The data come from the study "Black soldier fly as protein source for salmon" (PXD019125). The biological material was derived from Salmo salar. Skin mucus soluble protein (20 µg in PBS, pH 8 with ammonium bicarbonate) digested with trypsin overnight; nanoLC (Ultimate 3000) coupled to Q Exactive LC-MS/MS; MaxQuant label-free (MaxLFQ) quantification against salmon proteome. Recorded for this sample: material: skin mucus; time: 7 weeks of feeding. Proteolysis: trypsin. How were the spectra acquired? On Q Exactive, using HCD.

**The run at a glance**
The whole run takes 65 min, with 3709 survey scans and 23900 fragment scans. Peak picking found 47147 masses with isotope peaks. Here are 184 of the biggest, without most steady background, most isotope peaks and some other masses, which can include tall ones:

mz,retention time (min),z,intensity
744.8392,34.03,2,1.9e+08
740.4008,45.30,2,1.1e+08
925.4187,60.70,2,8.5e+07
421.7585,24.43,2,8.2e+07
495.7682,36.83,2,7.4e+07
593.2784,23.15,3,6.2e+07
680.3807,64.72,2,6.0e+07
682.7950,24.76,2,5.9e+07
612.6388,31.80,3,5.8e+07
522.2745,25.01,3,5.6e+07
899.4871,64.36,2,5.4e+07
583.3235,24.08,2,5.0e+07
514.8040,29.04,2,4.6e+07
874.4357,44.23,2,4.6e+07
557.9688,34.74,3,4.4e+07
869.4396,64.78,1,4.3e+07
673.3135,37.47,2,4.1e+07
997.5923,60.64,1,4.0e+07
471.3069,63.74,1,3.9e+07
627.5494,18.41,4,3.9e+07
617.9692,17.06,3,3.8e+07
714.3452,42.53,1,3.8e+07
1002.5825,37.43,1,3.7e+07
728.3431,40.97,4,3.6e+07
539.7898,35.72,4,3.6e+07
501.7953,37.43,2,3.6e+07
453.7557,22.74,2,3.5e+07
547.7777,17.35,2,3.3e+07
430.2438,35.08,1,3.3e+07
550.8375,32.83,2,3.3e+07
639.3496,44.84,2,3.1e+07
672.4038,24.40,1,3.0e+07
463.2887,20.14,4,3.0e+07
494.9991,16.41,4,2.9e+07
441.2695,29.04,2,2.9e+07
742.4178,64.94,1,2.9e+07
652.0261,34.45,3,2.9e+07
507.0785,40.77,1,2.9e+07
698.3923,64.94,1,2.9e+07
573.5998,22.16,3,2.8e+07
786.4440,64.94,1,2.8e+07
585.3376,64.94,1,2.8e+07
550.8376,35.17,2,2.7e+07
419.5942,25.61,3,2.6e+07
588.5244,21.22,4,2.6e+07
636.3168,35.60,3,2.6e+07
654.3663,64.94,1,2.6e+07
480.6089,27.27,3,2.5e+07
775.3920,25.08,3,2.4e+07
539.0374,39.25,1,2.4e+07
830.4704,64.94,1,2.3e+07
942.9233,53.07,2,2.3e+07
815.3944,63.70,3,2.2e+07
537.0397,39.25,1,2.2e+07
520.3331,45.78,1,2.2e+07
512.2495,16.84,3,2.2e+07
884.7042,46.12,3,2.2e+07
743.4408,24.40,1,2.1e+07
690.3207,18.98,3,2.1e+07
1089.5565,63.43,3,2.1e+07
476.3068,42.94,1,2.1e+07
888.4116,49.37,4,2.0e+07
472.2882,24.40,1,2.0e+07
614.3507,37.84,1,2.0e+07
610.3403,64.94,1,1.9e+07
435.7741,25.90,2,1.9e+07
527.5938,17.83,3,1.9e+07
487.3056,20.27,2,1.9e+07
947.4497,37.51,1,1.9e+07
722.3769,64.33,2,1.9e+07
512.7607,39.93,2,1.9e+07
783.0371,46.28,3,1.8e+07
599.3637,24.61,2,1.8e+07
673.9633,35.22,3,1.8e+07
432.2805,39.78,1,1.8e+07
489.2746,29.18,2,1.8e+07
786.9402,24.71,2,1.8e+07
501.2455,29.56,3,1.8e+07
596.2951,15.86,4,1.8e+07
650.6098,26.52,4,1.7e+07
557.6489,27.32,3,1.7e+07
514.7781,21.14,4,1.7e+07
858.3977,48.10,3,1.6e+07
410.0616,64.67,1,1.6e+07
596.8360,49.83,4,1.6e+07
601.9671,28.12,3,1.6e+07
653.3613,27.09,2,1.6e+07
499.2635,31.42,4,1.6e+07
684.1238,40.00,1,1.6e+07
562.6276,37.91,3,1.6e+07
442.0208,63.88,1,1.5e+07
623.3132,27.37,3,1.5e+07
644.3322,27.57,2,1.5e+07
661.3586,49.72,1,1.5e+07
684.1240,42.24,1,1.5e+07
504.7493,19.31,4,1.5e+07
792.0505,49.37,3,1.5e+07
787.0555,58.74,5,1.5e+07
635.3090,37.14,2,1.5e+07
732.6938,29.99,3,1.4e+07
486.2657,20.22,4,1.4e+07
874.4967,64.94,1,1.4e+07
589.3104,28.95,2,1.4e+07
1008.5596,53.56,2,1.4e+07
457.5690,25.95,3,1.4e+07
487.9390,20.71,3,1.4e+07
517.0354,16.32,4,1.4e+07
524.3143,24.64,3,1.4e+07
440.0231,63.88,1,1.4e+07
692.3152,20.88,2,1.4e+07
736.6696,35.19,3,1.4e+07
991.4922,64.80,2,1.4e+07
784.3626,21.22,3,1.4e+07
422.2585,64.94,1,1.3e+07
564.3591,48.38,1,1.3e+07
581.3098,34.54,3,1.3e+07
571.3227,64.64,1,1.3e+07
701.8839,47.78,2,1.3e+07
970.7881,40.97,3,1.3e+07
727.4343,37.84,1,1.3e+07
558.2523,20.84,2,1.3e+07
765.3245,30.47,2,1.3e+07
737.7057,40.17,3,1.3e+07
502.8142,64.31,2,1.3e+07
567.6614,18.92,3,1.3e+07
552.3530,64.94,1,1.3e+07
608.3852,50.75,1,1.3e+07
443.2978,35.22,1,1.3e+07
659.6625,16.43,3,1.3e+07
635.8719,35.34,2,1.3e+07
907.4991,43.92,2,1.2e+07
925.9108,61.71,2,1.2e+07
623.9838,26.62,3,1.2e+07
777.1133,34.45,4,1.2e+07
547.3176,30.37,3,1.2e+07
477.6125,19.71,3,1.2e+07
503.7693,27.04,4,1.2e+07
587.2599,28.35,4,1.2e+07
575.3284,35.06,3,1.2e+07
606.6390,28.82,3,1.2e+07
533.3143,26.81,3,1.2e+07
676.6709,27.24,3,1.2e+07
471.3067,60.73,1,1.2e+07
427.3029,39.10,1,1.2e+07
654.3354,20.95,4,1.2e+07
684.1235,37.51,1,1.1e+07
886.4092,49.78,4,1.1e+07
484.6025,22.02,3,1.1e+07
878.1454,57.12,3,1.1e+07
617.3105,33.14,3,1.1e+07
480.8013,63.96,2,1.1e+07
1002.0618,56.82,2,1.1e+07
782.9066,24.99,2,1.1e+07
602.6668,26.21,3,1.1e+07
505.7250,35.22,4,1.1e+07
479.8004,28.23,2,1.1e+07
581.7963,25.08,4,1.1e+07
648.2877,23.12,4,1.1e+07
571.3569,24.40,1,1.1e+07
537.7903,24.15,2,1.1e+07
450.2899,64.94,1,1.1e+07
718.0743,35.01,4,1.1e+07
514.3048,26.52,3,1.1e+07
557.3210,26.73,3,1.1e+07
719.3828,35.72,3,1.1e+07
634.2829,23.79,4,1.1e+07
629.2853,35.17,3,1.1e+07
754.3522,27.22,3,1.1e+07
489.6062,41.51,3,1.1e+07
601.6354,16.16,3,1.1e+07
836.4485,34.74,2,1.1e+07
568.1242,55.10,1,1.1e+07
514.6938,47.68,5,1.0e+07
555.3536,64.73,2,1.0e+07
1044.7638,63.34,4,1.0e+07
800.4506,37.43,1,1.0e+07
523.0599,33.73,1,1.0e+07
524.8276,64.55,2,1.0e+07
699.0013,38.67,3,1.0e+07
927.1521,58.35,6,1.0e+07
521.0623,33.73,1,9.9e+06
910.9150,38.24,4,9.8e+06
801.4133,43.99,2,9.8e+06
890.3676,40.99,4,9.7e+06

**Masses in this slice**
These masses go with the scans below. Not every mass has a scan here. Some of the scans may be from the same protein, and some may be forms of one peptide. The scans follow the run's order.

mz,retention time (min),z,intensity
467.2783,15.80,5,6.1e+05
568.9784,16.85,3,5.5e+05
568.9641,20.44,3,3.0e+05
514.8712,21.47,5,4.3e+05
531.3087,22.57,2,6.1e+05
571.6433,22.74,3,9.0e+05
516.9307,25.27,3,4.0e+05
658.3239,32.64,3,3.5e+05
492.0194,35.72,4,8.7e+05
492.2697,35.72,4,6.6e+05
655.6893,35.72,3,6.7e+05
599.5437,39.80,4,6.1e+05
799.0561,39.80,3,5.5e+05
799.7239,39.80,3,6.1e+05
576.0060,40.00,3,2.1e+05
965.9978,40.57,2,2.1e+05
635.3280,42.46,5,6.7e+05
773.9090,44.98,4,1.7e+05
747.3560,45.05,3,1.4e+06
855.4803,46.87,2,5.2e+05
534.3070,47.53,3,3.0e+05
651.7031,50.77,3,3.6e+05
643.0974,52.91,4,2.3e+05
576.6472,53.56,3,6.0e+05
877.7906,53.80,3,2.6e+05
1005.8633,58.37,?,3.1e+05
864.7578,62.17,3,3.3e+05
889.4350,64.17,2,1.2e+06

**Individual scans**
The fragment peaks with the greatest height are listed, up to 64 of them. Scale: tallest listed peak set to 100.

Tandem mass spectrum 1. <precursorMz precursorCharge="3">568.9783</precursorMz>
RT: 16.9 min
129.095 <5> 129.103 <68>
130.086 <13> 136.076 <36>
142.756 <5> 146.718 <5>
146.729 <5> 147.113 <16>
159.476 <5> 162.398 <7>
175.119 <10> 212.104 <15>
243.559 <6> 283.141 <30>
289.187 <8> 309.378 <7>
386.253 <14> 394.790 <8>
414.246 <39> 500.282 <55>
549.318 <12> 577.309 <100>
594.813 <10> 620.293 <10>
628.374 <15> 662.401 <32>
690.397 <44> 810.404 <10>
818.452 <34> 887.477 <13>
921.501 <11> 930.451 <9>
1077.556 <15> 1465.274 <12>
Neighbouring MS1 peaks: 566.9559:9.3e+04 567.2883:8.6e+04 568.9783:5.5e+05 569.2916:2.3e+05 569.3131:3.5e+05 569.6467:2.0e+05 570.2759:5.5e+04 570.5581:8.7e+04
Best candidate: RASVYIQMQKPNAAK, firm, 99%
From: a variant or close relative of Hsc70-interacting protein (F10A1, B5X4G1)
Peaks accounted for: b5+ (577.31), y1-H2O+ (129.10), y5+ (500.28), b6+ (690.40), b4+ (414.25), imm Y (136.08), b7+ (818.45), a6+ (662.40), internal-PNA (283.14), y1+ (147.11), y6+ (628.37), internal-PN (212.10), b9+ (1077.56), a4+ (386.25), y1-NH3+ (130.09), y8+ (887.48), a5+ (549.32), b10-NH3++ (594.81), y3+ (289.19)

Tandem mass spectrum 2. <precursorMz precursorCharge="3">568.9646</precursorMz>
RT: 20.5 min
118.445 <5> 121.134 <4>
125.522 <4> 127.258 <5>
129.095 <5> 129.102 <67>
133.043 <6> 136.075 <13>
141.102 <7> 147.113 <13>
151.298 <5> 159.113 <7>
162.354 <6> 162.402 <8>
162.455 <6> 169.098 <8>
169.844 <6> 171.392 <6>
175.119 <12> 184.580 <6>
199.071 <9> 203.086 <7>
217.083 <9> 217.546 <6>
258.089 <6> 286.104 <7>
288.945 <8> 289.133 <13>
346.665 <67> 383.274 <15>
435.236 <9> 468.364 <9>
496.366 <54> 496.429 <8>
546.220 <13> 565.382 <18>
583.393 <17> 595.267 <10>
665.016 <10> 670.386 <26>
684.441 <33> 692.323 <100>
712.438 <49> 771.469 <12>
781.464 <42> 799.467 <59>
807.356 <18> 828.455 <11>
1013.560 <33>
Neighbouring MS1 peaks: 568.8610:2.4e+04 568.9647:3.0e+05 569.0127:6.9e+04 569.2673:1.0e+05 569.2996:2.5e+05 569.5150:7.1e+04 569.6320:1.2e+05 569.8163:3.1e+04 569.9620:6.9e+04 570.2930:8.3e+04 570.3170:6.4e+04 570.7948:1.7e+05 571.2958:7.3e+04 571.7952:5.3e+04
Best candidate: RILISESVDPC[Carbamidomethyl]C[Carbamidomethyl]KK, firm, 99%
From: D-3-phosphoglycerate dehydrogenase (LOC106581777, A0A1S3NWB8)
Peaks accounted for: y5+ (692.32), y5++ (346.67), y1-H2O+ (129.10), b7+ (799.47), b4+ (496.37), b6+ (712.44), b7-H2O+ (781.46), a6+ (684.44), b9+ (1013.56), b5-H2O+ (565.38), y6+ (807.36), b5+ (583.39), b3+ (383.27), internal-C[Carbamidomethyl]K (289.13), y1+ (147.11), internal-PC[Carbamidomethyl]C[Carbamidomethyl]K (546.22), a7+ (771.47), y4+ (595.27), y3+ (435.24), internal-SE-H2O (199.07), internal-SE (217.08), a4+ (468.36), internal-PC[Carbamidomethyl] (258.09), imm C(cam) (133.04)

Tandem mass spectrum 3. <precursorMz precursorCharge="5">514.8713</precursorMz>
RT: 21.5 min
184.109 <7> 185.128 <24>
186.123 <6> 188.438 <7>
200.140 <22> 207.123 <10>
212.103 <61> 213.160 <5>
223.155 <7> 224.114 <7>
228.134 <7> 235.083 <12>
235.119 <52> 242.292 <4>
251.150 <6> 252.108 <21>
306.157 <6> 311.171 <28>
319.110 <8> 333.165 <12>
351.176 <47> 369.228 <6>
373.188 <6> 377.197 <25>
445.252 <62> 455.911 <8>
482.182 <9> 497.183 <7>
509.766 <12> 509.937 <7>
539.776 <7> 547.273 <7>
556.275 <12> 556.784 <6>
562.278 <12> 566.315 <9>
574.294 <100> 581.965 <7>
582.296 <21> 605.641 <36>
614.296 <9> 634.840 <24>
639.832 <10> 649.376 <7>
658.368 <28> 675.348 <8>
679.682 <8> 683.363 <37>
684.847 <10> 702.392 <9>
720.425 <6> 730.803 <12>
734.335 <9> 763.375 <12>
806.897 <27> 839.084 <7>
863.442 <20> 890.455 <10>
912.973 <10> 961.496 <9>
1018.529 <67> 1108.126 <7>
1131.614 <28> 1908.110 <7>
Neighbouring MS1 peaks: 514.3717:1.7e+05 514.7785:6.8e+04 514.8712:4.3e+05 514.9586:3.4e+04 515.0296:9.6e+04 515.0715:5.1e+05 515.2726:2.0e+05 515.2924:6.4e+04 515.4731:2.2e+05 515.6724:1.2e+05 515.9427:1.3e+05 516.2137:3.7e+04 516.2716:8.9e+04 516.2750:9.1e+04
Best candidate: ALVNHPNVISC[Carbamidomethyl]PHLGASTKEAQAR, firm, 99%
From: D-3-phosphoglycerate dehydrogenase (LOC106581777, A0A1S3NWB8)
Peaks accounted for: y5+ (574.29), y10+ (1018.53), y4+ (445.25), internal-PN (212.10), internal-HP (235.12), internal-VNH (351.18), y13++ (683.36), y11+ (1131.61), internal-PNV (311.17), y15++ (806.90), b2+ (185.13), y12++ (634.84), internal-NH (252.11), y16++ (863.44), y14++ (763.38), y10++ (509.77), y5-H2O+ (556.28), y17++ (912.97), y8+ (890.46), internal-HP-CO (207.12), internal-SC[Carbamidomethyl]PH (482.18), y11++ (566.32), y9+ (961.50), y6+ (702.39), y13+++ (455.91), internal-NH-CO (224.11), internal-PN-CO (184.11), internal-HL-CO (223.16), internal-HL (251.15), internal-LV (213.16)

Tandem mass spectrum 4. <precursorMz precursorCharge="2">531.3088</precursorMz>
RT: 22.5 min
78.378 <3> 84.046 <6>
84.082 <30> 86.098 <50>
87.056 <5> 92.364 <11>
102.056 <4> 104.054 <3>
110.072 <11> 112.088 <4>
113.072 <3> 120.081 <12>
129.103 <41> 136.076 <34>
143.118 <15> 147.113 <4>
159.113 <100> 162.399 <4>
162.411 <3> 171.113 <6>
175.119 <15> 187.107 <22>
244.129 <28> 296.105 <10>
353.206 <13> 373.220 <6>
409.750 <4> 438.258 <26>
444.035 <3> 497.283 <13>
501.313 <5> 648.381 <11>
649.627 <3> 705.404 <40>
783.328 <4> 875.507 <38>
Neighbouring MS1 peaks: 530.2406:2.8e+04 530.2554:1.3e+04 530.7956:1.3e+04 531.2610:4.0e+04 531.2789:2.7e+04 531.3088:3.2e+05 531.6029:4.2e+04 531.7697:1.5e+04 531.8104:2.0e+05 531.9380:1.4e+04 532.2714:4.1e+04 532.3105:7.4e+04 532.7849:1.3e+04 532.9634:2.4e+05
Best candidate: SVGLGFKTPR, firm, 99%
From: Small ribosomal subunit protein uS17 (rps11, B5DG01)
Peaks accounted for: a2+ (159.11), imm L/I (86.10), y6+ (705.40), y8+ (875.51), imm K-NH3 (84.08), b3+ (244.13), y8++ (438.26), b2+ (187.11), y1+ (175.12), internal-GL-CO (143.12), y6++ (353.21), imm F (120.08), y5+ (648.38), y3+ (373.22), internal-GL (171.11), y4+ (501.31), imm R-NH3 (112.09), y7++ (409.75)

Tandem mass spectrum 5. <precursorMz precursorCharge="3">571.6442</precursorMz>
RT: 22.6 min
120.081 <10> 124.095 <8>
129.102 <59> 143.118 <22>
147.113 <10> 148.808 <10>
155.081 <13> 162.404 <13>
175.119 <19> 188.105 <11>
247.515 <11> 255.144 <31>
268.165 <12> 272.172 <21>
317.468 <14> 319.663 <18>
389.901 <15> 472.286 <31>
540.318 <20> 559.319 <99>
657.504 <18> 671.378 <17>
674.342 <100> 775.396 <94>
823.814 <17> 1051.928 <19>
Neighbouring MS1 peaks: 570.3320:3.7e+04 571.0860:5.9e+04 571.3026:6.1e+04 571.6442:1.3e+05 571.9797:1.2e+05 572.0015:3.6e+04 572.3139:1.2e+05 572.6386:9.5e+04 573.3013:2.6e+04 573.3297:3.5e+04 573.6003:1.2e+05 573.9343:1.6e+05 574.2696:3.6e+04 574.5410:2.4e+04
Best candidate: KGEKDIPGLTDSTVPR, good, 90%
From: 40S ribosomal protein S6 (RS6, B5DGY9)
Peaks accounted for: y6+ (674.34), y5+ (559.32), y7+ (775.40), y2-NH3+ (255.14), y4+ (472.29), y2+ (272.17), y1+ (175.12), b6+ (671.38), internal-PG (155.08), internal-IPG (268.17)

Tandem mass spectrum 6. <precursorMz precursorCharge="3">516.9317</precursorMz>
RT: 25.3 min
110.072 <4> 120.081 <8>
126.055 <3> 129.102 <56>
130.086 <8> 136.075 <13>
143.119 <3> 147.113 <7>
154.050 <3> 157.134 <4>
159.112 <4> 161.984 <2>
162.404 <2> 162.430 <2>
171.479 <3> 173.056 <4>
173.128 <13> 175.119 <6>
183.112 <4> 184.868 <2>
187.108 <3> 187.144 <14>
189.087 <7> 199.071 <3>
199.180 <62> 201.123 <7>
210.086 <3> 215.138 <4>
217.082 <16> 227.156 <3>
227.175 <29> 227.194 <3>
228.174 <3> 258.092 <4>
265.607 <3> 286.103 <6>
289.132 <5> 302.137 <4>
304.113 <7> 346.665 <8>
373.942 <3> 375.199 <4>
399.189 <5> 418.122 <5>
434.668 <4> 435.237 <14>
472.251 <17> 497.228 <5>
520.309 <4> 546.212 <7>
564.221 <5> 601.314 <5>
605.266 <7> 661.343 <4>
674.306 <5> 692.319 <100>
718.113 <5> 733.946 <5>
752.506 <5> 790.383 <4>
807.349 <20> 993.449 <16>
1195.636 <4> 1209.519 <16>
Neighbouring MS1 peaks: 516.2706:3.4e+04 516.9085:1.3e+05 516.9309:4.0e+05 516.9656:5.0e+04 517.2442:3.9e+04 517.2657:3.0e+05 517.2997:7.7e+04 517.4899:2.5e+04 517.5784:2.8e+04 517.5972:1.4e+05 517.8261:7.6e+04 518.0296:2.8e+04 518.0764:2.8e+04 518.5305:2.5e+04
Relative to scan 2, this peptide measures about 156.10 Da lighter. Shared peaks include scan 2's y1+, y3+, y5+, y5++ and y6+. Moved by the same mass: scan 2's b3+ to 227.18 (b2+ here).
Best candidate: ILISESVDPC[Carbamidomethyl]C[Carbamidomethyl]KK, firm, 99%
From: D-3-phosphoglycerate dehydrogenase (LOC106581777, A0A1S3NWB8)
Peaks accounted for: y5+ (692.32), a2+ (199.18), y1-H2O+ (129.10), b2+ (227.18), y6+ (807.35), y10+ (1209.52), internal-SE (217.08), y8+ (993.45), y3+ (435.24), internal-IS-CO (173.13), y5++ (346.67), y1-NH3+ (130.09), y1+ (147.11), internal-SE-CO (189.09), internal-SES (304.11), internal-PC[Carbamidomethyl]C[Carbamidomethyl]K (546.21), y10++ (605.27), internal-IS (201.12), internal-SES-H2O (286.10), internal-PC[Carbamidomethyl]C[Carbamidomethyl] (418.12), internal-SVDP (399.19), y8++ (497.23), internal-C[Carbamidomethyl]K (289.13), internal-IS-H2O (183.11), internal-PC[Carbamidomethyl] (258.09), internal-SVD (302.14), internal-SV-CO (159.11), internal-SV (187.11), internal-SE-H2O (199.07)

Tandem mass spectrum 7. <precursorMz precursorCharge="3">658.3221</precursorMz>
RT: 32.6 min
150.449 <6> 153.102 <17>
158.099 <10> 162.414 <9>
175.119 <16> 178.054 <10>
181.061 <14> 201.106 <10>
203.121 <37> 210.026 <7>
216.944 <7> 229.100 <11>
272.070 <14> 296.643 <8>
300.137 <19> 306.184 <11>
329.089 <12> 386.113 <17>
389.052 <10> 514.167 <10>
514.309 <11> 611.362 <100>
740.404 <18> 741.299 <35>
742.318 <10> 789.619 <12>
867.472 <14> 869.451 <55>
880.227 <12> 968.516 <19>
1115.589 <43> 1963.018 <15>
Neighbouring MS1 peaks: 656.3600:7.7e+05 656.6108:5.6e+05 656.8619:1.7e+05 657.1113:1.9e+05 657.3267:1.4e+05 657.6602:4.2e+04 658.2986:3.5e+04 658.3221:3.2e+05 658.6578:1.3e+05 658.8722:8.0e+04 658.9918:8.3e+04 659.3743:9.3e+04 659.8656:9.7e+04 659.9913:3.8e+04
Best candidate: QC[Carbamidomethyl]GGAGLDVFVEEPPKNR, good, 90%
From: D-3-phosphoglycerate dehydrogenase (LOC106581777, A0A1S3NWB8)
Peaks accounted for: y5+ (611.36), y7+ (869.45), y9+ (1115.59), b8-H2O+ (741.30), y8+ (968.52), y6+ (740.40), b4-NH3+ (386.11), y1+ (175.12), b2-NH3+ (272.07), b3-NH3+ (329.09), y5++ (306.18), y4+ (514.31), b6-NH3+ (514.17)

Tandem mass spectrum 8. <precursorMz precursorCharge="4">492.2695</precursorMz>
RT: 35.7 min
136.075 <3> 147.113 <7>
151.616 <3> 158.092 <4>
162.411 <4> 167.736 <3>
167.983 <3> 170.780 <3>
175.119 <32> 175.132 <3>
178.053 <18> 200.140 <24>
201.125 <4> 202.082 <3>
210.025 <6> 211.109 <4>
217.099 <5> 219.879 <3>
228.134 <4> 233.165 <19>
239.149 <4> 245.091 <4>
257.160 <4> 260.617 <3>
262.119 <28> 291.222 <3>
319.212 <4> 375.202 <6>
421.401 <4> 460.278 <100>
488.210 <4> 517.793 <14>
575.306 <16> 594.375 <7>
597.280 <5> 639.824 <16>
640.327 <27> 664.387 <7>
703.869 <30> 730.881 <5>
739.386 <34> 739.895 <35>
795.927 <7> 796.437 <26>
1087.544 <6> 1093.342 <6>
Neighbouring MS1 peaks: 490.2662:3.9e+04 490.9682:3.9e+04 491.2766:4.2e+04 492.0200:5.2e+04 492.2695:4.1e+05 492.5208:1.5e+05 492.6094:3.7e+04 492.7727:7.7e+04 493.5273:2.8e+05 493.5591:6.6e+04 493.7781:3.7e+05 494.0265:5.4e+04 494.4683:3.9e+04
Best candidate: LFNLAKEDDVRQYVVR isolated at M+1, firm, 98%
From: 40S ribosomal protein S6 (RS6, B5DGY9)
Peaks accounted for: y7++ (460.28), y12++ (739.39), y1+ (175.12), y11++ (703.87), internal-FN (262.12), y10++ iso1 (640.33), internal-AK (200.14), a2+ (233.17), y10++ (639.82), y9++ (575.31), y8++ (517.79), y5+ (664.39), y13++ (795.93), b3+ (375.20), y12-NH3++ (730.88), y2-NH3+ (257.16), internal-NL (228.13), y1-NH3+ (158.09), imm Y (136.08)

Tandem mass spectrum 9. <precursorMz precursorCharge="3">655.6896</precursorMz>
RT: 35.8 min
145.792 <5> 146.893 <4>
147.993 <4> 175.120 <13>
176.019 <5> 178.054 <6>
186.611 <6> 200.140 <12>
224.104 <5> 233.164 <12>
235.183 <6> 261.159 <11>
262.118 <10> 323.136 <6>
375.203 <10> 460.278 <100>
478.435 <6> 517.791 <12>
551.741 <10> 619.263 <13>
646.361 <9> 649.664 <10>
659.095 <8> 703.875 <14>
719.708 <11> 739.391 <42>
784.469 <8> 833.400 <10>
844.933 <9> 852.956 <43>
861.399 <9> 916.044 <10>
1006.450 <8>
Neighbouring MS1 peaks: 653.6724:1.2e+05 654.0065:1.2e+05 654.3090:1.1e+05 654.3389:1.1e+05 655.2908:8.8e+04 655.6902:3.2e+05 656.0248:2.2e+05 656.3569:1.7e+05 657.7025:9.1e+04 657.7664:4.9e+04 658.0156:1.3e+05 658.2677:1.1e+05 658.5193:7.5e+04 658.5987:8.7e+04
Best candidate: LFNLAKEDDVRQYVVR, good, 90%
From: 40S ribosomal protein S6 (RS6, B5DGY9)
Peaks accounted for: y7++ (460.28), y14++ (852.96), y12++ (739.39), y11++ (703.88), y1+ (175.12), internal-AK (200.14), a2+ (233.16), y8++ (517.79), b2+ (261.16), internal-FN (262.12), b3+ (375.20)

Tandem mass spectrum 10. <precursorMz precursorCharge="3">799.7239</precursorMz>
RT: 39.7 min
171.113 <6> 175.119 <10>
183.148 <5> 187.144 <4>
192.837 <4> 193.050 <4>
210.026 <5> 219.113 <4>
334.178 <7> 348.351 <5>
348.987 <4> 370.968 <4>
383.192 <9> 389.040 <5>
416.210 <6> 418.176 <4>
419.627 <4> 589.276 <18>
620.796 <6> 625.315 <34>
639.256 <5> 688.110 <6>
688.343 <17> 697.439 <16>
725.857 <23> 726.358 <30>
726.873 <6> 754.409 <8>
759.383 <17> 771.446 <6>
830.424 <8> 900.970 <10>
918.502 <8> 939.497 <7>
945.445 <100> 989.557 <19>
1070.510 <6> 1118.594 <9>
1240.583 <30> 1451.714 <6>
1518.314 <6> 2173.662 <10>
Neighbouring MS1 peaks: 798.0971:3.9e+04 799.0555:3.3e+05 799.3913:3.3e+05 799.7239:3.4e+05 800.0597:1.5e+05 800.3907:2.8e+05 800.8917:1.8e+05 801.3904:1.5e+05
Best candidate: RMATEVAADPLGDEWKGYMVR isolated at M+2, good, 90%
From: 40S ribosomal protein S6 (RS6, B5DGY9)
Peaks accounted for: b9+ (945.45), y5+ (625.32), y10+ (1240.58), y12++ iso1 (726.36), y12++ (725.86), b5+ (589.28), b7+ (759.38), b6+ (688.34), y1+ (175.12), internal-DPLG (383.19), b8+ (830.42), y7+ (939.50), internal-VA (171.11), y10++ (620.80)

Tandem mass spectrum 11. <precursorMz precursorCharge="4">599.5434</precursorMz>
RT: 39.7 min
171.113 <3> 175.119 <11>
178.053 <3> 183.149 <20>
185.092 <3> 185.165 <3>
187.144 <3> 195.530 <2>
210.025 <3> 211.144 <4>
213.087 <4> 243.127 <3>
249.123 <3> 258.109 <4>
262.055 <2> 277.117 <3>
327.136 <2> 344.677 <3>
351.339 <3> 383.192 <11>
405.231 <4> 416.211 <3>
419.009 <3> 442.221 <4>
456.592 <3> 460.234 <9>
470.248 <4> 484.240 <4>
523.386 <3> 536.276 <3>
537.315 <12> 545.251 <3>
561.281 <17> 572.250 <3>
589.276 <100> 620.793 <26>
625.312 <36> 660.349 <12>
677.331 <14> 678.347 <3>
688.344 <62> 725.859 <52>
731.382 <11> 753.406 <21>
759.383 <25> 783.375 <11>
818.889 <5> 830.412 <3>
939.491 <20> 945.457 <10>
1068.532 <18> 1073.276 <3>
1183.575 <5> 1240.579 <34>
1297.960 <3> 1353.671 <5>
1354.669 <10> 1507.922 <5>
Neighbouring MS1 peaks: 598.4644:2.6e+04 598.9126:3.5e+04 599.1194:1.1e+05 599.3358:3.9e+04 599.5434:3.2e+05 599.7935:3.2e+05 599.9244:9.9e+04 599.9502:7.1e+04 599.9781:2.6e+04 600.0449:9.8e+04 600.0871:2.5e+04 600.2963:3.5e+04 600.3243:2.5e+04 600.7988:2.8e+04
Best candidate: RMATEVAADPLGDEWKGYMVR, firm, 99%
From: 40S ribosomal protein S6 (RS6, B5DGY9)
Peaks accounted for: b5+ (589.28), b6+ (688.34), y12++ (725.86), y5+ (625.31), y10+ (1240.58), y10++ (620.79), b7+ (759.38), y6+ (753.41), internal-PL-CO (183.15), y7+ (939.49), y8+ (1068.53), a5+ (561.28), y11++ (677.33), a6+ (660.35), a7+ (731.38), internal-DPLG (383.19), y13++ (783.38), y1+ (175.12), b9+ (945.46), b4+ (460.23), y11+ (1353.67), y14++ (818.89), b4-H2O+ (442.22), y12+++ (484.24), y7++ (470.25), internal-PL (211.14), internal-AAD (258.11), y3+ (405.23), internal-DP (213.09), b8+ (830.41), internal-DP-CO (185.09), b6++ (344.68), internal-VA (171.11), b5-NH3+ (572.25)

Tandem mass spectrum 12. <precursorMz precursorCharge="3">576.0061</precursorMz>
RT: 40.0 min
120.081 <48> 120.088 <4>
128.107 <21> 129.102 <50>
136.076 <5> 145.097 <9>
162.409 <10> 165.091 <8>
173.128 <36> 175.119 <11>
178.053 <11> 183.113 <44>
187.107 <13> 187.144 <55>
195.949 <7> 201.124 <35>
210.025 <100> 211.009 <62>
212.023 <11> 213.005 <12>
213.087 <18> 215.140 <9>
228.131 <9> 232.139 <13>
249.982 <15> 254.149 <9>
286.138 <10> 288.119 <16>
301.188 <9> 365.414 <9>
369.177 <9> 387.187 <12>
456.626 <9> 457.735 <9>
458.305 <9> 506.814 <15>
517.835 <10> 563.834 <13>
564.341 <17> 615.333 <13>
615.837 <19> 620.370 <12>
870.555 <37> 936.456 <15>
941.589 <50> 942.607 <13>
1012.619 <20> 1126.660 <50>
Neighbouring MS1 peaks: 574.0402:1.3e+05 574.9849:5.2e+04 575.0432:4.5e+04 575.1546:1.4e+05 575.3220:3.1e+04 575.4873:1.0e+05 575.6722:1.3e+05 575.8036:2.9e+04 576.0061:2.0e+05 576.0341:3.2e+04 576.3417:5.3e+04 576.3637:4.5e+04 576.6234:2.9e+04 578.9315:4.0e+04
Best candidate: VTADVINAAGNLKIIGR isolated at M+1, firm, 99%
From: D-3-phosphoglycerate dehydrogenase (LOC106581777, A0A1S3NWB8)
Peaks accounted for: y9+ (941.59), y11+ (1126.66), b2-H2O+ (183.11), y8+ (870.56), a2+ (173.13), b2+ (201.12), y10+ (1012.62), internal-TAD (288.12), y10++ (506.81), y2+ (232.14), y11++ (563.83), y12++ (620.37), b4+ (387.19), y1+ (175.12), internal-ADV (286.14), b3-H2O+ (254.15), b4-H2O+ (369.18), y4+ (458.31)

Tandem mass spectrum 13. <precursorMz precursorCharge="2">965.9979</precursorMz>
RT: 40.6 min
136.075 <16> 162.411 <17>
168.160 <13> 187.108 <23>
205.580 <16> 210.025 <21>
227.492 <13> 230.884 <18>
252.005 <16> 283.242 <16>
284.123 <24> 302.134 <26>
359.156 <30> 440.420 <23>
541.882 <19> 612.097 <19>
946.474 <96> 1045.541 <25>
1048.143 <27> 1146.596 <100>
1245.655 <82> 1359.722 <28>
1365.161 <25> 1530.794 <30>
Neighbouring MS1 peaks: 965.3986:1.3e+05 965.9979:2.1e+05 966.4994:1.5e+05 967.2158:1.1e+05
Best candidate: DVSVGDIVTVGEC[Carbamidomethyl]RPLSK, good, 90%
From: Small ribosomal subunit protein uS17 (rps11, B5DG01)
Peaks accounted for: y10+ (1146.60), y8+ (946.47), y11+ (1245.66), y14+ (1530.79), internal-SVGD (359.16), b3+ (302.13), y9+ (1045.54), b3-H2O+ (284.12), a2+ (187.11)

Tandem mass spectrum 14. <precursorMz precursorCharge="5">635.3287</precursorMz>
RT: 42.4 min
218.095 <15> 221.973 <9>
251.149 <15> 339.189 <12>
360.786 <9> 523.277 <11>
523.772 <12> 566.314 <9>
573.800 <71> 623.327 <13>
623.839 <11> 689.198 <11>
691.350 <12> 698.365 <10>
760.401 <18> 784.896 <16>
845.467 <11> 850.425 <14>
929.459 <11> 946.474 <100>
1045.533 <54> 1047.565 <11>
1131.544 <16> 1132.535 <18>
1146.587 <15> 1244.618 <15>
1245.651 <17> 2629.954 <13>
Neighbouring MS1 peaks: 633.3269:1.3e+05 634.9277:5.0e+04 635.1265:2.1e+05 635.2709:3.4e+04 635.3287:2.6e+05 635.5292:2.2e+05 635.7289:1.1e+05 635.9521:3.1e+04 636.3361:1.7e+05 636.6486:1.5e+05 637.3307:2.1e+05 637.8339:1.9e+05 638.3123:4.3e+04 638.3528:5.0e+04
Best candidate: NMSVHLSPAFRDVSVGDIVTVGEC[Carbamidomethyl]RPLSK isolated at M+2, tentative, 60%
From: Small ribosomal subunit protein uS17 (rps11, B5DG01), if the peptide is right
Peaks accounted for: y8+ (946.47), y10++ (573.80), y9+ (1045.53), y6+ (760.40), y11+ (1245.65), a2+ (218.10), internal-HL (251.15), y10+ (1146.59), y16-NH3++ (850.43), y11++ (623.33), y8-NH3+ (929.46), y9++ (523.28)

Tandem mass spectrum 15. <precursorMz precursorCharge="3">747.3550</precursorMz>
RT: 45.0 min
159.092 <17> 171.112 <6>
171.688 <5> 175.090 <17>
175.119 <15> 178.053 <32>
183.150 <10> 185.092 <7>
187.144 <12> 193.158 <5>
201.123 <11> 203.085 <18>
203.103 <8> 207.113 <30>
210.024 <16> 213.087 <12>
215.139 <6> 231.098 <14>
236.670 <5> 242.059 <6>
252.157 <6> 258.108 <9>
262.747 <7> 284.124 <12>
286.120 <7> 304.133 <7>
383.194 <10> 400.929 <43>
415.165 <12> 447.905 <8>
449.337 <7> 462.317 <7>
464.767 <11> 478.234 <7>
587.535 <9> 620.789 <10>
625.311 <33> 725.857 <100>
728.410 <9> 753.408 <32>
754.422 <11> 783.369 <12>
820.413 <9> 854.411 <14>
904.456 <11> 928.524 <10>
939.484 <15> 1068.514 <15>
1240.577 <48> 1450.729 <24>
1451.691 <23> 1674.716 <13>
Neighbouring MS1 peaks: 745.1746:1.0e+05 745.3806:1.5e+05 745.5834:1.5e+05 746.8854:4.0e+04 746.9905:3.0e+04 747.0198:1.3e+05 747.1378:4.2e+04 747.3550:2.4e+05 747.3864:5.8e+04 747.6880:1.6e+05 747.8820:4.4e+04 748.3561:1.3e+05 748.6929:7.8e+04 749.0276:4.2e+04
Best candidate: MATEVAADPLGDEWKGYMVR isolated at M+1, firm, 99%
From: 40S ribosomal protein S6 (RS6, B5DGY9)
Peaks accounted for: y12++ (725.86), y10+ (1240.58), y5+ (625.31), y6+ (753.41), y12+ (1450.73), b2+ (203.09), imm W (159.09), a2+ (175.09), y1+ (175.12), y7+ (939.48), y8+ (1068.51), y15++ (854.41), internal-TE (231.10), internal-DP (213.09), internal-ADP (284.12), b4-H2O+ (415.17), y13++ (783.37), y10++ (620.79), internal-DPLG (383.19), internal-AAD (258.11), internal-TE-CO (203.10), b3+ (304.13), b3-H2O+ (286.12), internal-DP-CO (185.09), internal-VA (171.11)

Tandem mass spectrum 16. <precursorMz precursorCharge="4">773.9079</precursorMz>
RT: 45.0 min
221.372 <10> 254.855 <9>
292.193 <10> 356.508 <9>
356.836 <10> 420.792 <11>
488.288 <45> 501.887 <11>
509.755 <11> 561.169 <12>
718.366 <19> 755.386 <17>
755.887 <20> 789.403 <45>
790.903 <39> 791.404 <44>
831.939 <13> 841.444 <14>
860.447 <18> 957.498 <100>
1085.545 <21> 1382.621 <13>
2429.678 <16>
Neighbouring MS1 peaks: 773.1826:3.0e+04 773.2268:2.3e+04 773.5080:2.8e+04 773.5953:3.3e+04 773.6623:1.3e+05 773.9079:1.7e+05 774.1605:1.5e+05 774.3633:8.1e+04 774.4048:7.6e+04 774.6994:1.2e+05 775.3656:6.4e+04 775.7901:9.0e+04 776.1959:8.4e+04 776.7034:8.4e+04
Best candidate: KLESELPHSNFNIAVLNVGAPAAGMNAAVR isolated at M+2, speculative, 30%; or KLESELPHSNFNIAVLN[Deamidated]VGAPAAGMNAAVR isolated at M+1, speculative, 15%; or KLESELPHSN[Deamidated]FNIAVLNVGAPAAGMNAAVR isolated at M+1, speculative, 5%
A deamidated peptide is hard to tell from a heavier isotope of the unmodified one.
From: ATP-dependent 6-phosphofructokinase (pfkpa, A0ABM3DH06), if the peptide is right
Peaks accounted for, taking the likeliest candidate: y10+ (957.50), y8+ (789.40), b14++ iso1 (791.40), b14++ (790.90), y12+ (1085.55), b13++ iso1 (755.89), y7+ (718.37), y9+ (860.45), b13++ (755.39), b15-NH3++ (831.94)

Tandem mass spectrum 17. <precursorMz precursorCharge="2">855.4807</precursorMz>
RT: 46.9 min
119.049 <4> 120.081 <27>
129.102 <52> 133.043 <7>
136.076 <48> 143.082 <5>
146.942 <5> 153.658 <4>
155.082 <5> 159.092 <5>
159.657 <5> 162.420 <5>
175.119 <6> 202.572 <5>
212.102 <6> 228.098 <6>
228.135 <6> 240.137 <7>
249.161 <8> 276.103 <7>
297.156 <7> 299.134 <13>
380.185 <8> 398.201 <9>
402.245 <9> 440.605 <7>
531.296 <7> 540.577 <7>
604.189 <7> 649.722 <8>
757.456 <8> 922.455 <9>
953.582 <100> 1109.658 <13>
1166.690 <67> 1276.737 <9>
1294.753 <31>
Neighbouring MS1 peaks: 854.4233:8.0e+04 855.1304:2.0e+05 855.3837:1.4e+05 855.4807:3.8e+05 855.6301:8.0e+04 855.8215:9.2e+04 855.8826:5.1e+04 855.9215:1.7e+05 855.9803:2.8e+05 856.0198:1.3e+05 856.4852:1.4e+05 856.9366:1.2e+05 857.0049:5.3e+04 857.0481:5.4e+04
Best candidate: ATGSVQGGVPVLLELNR, firm, 99%
From: D-3-phosphoglycerate dehydrogenase (LOC106581777, A0A1S3NWB8)
Peaks accounted for: y8+ (953.58), y11+ (1166.69), y12+ (1294.75), b4-H2O+ (299.13), y10+ (1109.66), b5-H2O+ (398.20), y12-H2O+ (1276.74), y3+ (402.25), y6+ (757.46), y4+ (531.30), internal-VQ (228.14), y1+ (175.12), b3-H2O+ (212.10), b2-H2O+ (155.08)

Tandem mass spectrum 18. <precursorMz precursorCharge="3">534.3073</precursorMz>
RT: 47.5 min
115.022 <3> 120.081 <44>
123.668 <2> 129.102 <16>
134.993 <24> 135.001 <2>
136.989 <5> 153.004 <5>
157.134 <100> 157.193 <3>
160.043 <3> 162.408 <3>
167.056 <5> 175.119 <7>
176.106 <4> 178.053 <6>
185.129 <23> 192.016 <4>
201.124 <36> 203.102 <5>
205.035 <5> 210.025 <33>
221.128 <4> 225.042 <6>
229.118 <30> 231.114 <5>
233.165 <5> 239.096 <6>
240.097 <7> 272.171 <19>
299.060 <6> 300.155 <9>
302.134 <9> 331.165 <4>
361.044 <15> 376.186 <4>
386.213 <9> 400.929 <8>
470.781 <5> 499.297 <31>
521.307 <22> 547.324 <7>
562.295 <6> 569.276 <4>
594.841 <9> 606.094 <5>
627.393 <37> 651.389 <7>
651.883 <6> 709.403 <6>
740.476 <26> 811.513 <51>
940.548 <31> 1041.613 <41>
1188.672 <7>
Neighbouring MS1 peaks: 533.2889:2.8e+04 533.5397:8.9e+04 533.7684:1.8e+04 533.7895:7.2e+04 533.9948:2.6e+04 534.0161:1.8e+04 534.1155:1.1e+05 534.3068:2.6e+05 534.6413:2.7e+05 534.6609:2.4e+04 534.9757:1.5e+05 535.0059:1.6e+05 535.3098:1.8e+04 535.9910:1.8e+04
Best candidate: ALDLFTEAIKLNPR, firm, 99%
From: Hsc70-interacting protein (F10A1, B5X4G1)
Peaks accounted for: a2+ (157.13), y7+ (811.51), imm F (120.08), y9+ (1041.61), y5+ (627.39), internal-LD-CO (201.12), y8+ (940.55), y4+ (499.30), internal-LD (229.12), y6+ (740.48), b2+ (185.13), y9++ (521.31), y2+ (272.17), internal-TEA (302.13), y3+ (386.21), y10++ (594.84), b3+ (300.16), y10+ (1188.67), y11++ (651.39), y1+ (175.12), y8++ (470.78), internal-DLF (376.19)

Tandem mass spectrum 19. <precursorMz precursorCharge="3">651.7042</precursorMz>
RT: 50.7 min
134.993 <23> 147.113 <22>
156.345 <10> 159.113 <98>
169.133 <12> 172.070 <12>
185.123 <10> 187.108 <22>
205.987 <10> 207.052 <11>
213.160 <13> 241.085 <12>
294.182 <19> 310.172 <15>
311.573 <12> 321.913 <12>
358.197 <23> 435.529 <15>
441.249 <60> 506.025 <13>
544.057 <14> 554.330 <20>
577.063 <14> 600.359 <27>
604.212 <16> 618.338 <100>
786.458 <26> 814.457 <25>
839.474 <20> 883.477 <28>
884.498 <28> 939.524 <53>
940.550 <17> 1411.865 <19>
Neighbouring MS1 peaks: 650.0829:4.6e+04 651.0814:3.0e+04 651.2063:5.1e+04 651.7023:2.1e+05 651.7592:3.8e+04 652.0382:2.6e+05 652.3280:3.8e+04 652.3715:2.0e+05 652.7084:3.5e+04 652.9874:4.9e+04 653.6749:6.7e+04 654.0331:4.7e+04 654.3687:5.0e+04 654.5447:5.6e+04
Best candidate: SVFRQPVSLTGNLLFFK, firm, 99%
From: D-3-phosphoglycerate dehydrogenase (LOC106581777, A0A1S3NWB8)
Peaks accounted for: b5+ (618.34), a2+ (159.11), y3+ (441.25), y8+ (939.52), b8-H2O+ (883.48), a7+ (786.46), b7+ (814.46), b6++ (358.20), b2+ (187.11), y1+ (147.11), y4+ (554.33), y2+ (294.18), internal-GN (172.07)

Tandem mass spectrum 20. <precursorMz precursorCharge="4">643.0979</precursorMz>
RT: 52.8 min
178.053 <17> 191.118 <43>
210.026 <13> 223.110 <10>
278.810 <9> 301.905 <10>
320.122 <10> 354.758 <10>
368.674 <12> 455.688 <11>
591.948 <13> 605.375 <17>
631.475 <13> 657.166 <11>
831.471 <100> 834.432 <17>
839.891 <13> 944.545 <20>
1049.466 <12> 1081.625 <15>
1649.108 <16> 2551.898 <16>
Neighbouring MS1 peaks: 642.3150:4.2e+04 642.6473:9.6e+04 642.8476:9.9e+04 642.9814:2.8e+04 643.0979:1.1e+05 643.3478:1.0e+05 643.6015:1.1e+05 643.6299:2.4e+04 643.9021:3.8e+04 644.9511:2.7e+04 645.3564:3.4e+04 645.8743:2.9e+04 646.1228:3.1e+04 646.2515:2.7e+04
Best candidate: AFVKLC[Carbamidomethyl]DENPSILHLPELGFLR isolated at M+1, tentative, 60%
From: Hsc70-interacting protein (F10A1, B5X4G1), if the peptide is right
Peaks accounted for: y7+ (831.47), a2+ (191.12), y8+ (944.55), y5+ (605.38), b7+ (834.43), y9+ (1081.63)

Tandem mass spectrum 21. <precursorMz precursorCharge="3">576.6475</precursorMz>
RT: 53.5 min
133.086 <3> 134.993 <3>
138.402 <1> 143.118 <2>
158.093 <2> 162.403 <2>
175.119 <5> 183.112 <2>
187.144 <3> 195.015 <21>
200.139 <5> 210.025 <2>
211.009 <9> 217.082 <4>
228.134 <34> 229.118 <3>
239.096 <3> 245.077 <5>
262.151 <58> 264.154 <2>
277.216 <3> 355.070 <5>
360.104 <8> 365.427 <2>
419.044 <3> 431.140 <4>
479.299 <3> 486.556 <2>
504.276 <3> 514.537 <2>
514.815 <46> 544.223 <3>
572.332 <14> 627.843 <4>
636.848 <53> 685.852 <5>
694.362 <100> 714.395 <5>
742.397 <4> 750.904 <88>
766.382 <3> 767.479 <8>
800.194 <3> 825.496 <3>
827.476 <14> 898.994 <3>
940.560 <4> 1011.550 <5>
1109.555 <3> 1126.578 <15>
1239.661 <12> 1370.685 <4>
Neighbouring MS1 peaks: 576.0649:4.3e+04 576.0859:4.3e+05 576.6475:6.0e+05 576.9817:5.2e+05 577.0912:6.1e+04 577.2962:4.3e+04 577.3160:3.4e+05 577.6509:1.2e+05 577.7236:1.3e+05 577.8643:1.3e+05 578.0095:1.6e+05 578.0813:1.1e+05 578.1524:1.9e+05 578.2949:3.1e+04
Best candidate: GGIIDEDALLRALESR, firm, 99%
From: D-3-phosphoglycerate dehydrogenase (LOC106581777, A0A1S3NWB8)
Peaks accounted for: y12++ (694.36), y13++ (750.90), y2+ (262.15), y11++ (636.85), y9++ (514.82), b3+ (228.13), y7-NH3+ (827.48), y10++ (572.33), internal-DED (360.10), a3+ (200.14), y12-NH3++ (685.85), y1+ (175.12), y6-NH3+ (714.40), internal-DE (245.08), y8-NH3+ (940.56), y11-H2O++ (627.84), y13-NH3++ (742.40), y12-NH3+ (1370.69), internal-ES (217.08), internal-DEDA (431.14), internal-ID (229.12), y4+ (504.28), y8++ (479.30), y1-NH3+ (158.09)

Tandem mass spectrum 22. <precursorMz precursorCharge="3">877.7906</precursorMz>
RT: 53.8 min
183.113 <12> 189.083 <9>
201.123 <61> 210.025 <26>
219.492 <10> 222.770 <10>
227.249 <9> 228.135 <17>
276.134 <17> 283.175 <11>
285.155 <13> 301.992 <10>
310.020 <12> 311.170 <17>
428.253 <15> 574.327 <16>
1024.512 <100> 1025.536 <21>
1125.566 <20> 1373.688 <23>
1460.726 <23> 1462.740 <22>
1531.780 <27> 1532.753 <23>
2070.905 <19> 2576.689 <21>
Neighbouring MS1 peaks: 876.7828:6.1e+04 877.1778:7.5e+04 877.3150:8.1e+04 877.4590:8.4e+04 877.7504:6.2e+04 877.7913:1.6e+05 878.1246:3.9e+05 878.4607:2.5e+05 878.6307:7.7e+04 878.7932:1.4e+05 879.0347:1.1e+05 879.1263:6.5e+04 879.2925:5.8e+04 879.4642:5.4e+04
Best candidate: SLVGAVNAQFLASTFTPESHQWIK, good, 90%
From: D-3-phosphoglycerate dehydrogenase (LOC106581777, A0A1S3NWB8)
Peaks accounted for: y8+ (1024.51), b2+ (201.12), y13+ (1531.78), y11+ (1373.69), y12+ (1460.73), y9+ (1125.57), internal-VGA (228.14), internal-QF (276.13), y4+ (574.33), b5+ (428.25), internal-AVN (285.16), b2-H2O+ (183.11)

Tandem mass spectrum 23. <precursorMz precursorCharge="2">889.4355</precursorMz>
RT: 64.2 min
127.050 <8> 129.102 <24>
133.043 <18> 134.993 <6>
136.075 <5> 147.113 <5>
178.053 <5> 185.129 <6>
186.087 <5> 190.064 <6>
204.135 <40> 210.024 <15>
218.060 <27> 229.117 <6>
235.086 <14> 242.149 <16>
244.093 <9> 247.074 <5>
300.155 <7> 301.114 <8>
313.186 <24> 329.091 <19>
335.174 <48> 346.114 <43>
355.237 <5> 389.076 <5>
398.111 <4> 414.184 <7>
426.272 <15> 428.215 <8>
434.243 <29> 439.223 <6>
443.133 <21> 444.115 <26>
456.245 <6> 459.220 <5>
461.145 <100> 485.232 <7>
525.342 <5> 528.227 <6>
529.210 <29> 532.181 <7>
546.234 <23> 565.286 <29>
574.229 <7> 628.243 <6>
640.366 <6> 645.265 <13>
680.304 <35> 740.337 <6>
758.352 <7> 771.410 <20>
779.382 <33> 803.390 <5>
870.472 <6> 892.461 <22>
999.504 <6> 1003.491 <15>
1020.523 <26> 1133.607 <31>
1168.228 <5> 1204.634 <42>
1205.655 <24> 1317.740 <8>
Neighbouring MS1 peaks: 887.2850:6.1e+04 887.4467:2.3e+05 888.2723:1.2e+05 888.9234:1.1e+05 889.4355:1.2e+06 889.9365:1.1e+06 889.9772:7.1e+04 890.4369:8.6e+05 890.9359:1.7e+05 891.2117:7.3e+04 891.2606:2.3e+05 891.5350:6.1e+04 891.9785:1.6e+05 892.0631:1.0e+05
Best candidate: C[Carbamidomethyl]GQDIALQIVDMVMGK, firm, 99%
From: D-3-phosphoglycerate dehydrogenase (LOC106581777, A0A1S3NWB8)
Peaks accounted for: b4+ (461.15), y3+ (335.17), b3+ (346.11), y11+ (1204.63), y2+ (204.14), y6+ (680.30), y7+ (779.38), y10+ (1133.61), y5+ (565.29), y4+ (434.24), b2+ (218.06), b4-NH3+ (444.12), y9+ (1020.52), y1-H2O+ (129.10), internal-ALQ (313.19), a5+ (546.23), y8+ (892.46), b4-H2O+ (443.13), b3-NH3+ (329.09), a1+ (133.04), internal-LQ (242.15), y9-NH3+ (1003.49), internal-IALQ (426.27), b6+ (645.27), internal-QD (244.09), y12+ (1317.74), internal-GQD (301.11), internal-QDIA (428.22), b5+ (574.23), internal-DIA (300.16), b7+ (758.35), internal-QIVD (456.25), a2+ (190.06), internal-IA (185.13), b7-H2O+ (740.34), b9+ (999.50), b6-NH3+ (628.24), internal-DI (229.12), internal-GQ (186.09), y1+ (147.11), internal-DM (247.07), internal-LQI (355.24)

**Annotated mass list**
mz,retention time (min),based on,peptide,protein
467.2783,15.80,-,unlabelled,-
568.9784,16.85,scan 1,RASVYIQMQKPNAAK,a variant or close relative of F10A1
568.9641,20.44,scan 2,RILISESVDPC[Carbamidomethyl]C[Carbamidomethyl]KK,D-3-phosphoglycerate dehydrogenase (A0A1S3NWB8)
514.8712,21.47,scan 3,ALVNHPNVISC[Carbamidomethyl]PHLGASTKEAQAR,D-3-phosphoglycerate dehydrogenase (A0A1S3NWB8)
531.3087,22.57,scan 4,SVGLGFKTPR,rps11
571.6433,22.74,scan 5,KGEKDIPGLTDSTVPR,RS6
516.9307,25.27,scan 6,ILISESVDPC[Carbamidomethyl]C[Carbamidomethyl]KK,D-3-phosphoglycerate dehydrogenase (A0A1S3NWB8)
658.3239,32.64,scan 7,QC[Carbamidomethyl]GGAGLDVFVEEPPKNR,D-3-phosphoglycerate dehydrogenase (A0A1S3NWB8)
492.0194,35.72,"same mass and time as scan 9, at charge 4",LFNLAKEDDVRQYVVR,RS6
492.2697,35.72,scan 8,LFNLAKEDDVRQYVVR isolated at M+1,RS6
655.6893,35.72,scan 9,LFNLAKEDDVRQYVVR,RS6
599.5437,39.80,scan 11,RMATEVAADPLGDEWKGYMVR,RS6
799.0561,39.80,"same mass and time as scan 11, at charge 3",RMATEVAADPLGDEWKGYMVR,RS6
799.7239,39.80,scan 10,RMATEVAADPLGDEWKGYMVR isolated at M+2,RS6
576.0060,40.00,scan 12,VTADVINAAGNLKIIGR isolated at M+1,D-3-phosphoglycerate dehydrogenase (A0A1S3NWB8)
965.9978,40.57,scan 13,DVSVGDIVTVGEC[Carbamidomethyl]RPLSK,rps11
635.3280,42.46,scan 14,NMSVHLSPAFRDVSVGDIVTVGEC[Carbamidomethyl]RPLSK isolated at M+2 (uncertain),"rps11, if the peptide is right"
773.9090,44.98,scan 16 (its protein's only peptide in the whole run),KLESELPHSNFNIAVLNVGAPAAGMNAAVR isolated at M+2 (only a guess),"pfkpa, if the peptide is right (rests on one peptide)"
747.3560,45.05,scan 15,MATEVAADPLGDEWKGYMVR isolated at M+1,RS6
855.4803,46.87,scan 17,ATGSVQGGVPVLLELNR,D-3-phosphoglycerate dehydrogenase (A0A1S3NWB8)
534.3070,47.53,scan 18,ALDLFTEAIKLNPR,F10A1
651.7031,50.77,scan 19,SVFRQPVSLTGNLLFFK,D-3-phosphoglycerate dehydrogenase (A0A1S3NWB8)
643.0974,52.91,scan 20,AFVKLC[Carbamidomethyl]DENPSILHLPELGFLR isolated at M+1 (uncertain),"F10A1, if the peptide is right"
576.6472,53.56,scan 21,GGIIDEDALLRALESR,D-3-phosphoglycerate dehydrogenase (A0A1S3NWB8)
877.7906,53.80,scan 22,SLVGAVNAQFLASTFTPESHQWIK,D-3-phosphoglycerate dehydrogenase (A0A1S3NWB8)
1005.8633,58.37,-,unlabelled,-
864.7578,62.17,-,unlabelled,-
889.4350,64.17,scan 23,C[Carbamidomethyl]GQDIALQIVDMVMGK,D-3-phosphoglycerate dehydrogenase (A0A1S3NWB8)

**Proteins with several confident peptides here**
- Scans 1 and 18: 2 peptides of Hsc70-interacting protein (F10A1, B5X4G1) or of its close relatives. Scan 20 may belong here too.
- Scans 2, 3, 6, 7, 12, 17, 19, 21, 22 and 23: 10 peptides of D-3-phosphoglycerate dehydrogenase (LOC106581777, A0A1S3NWB8). These scans cover residues 8-21, 59-75, 237-334 and 431-464 of its 527 residues.
- Scans 4 and 13: 2 peptides of Small ribosomal subunit protein uS17 (rps11, B5DG01). These scans cover residues 42-51 and 122-139 of its 161 residues. Scan 14 may belong here too.
- Scans 5, 8, 9, 10, 11 and 15: 4 peptides of 40S ribosomal protein S6 (RS6, B5DGY9). These scans cover residues 31-51, 116-131 and 144-159 of its 249 residues.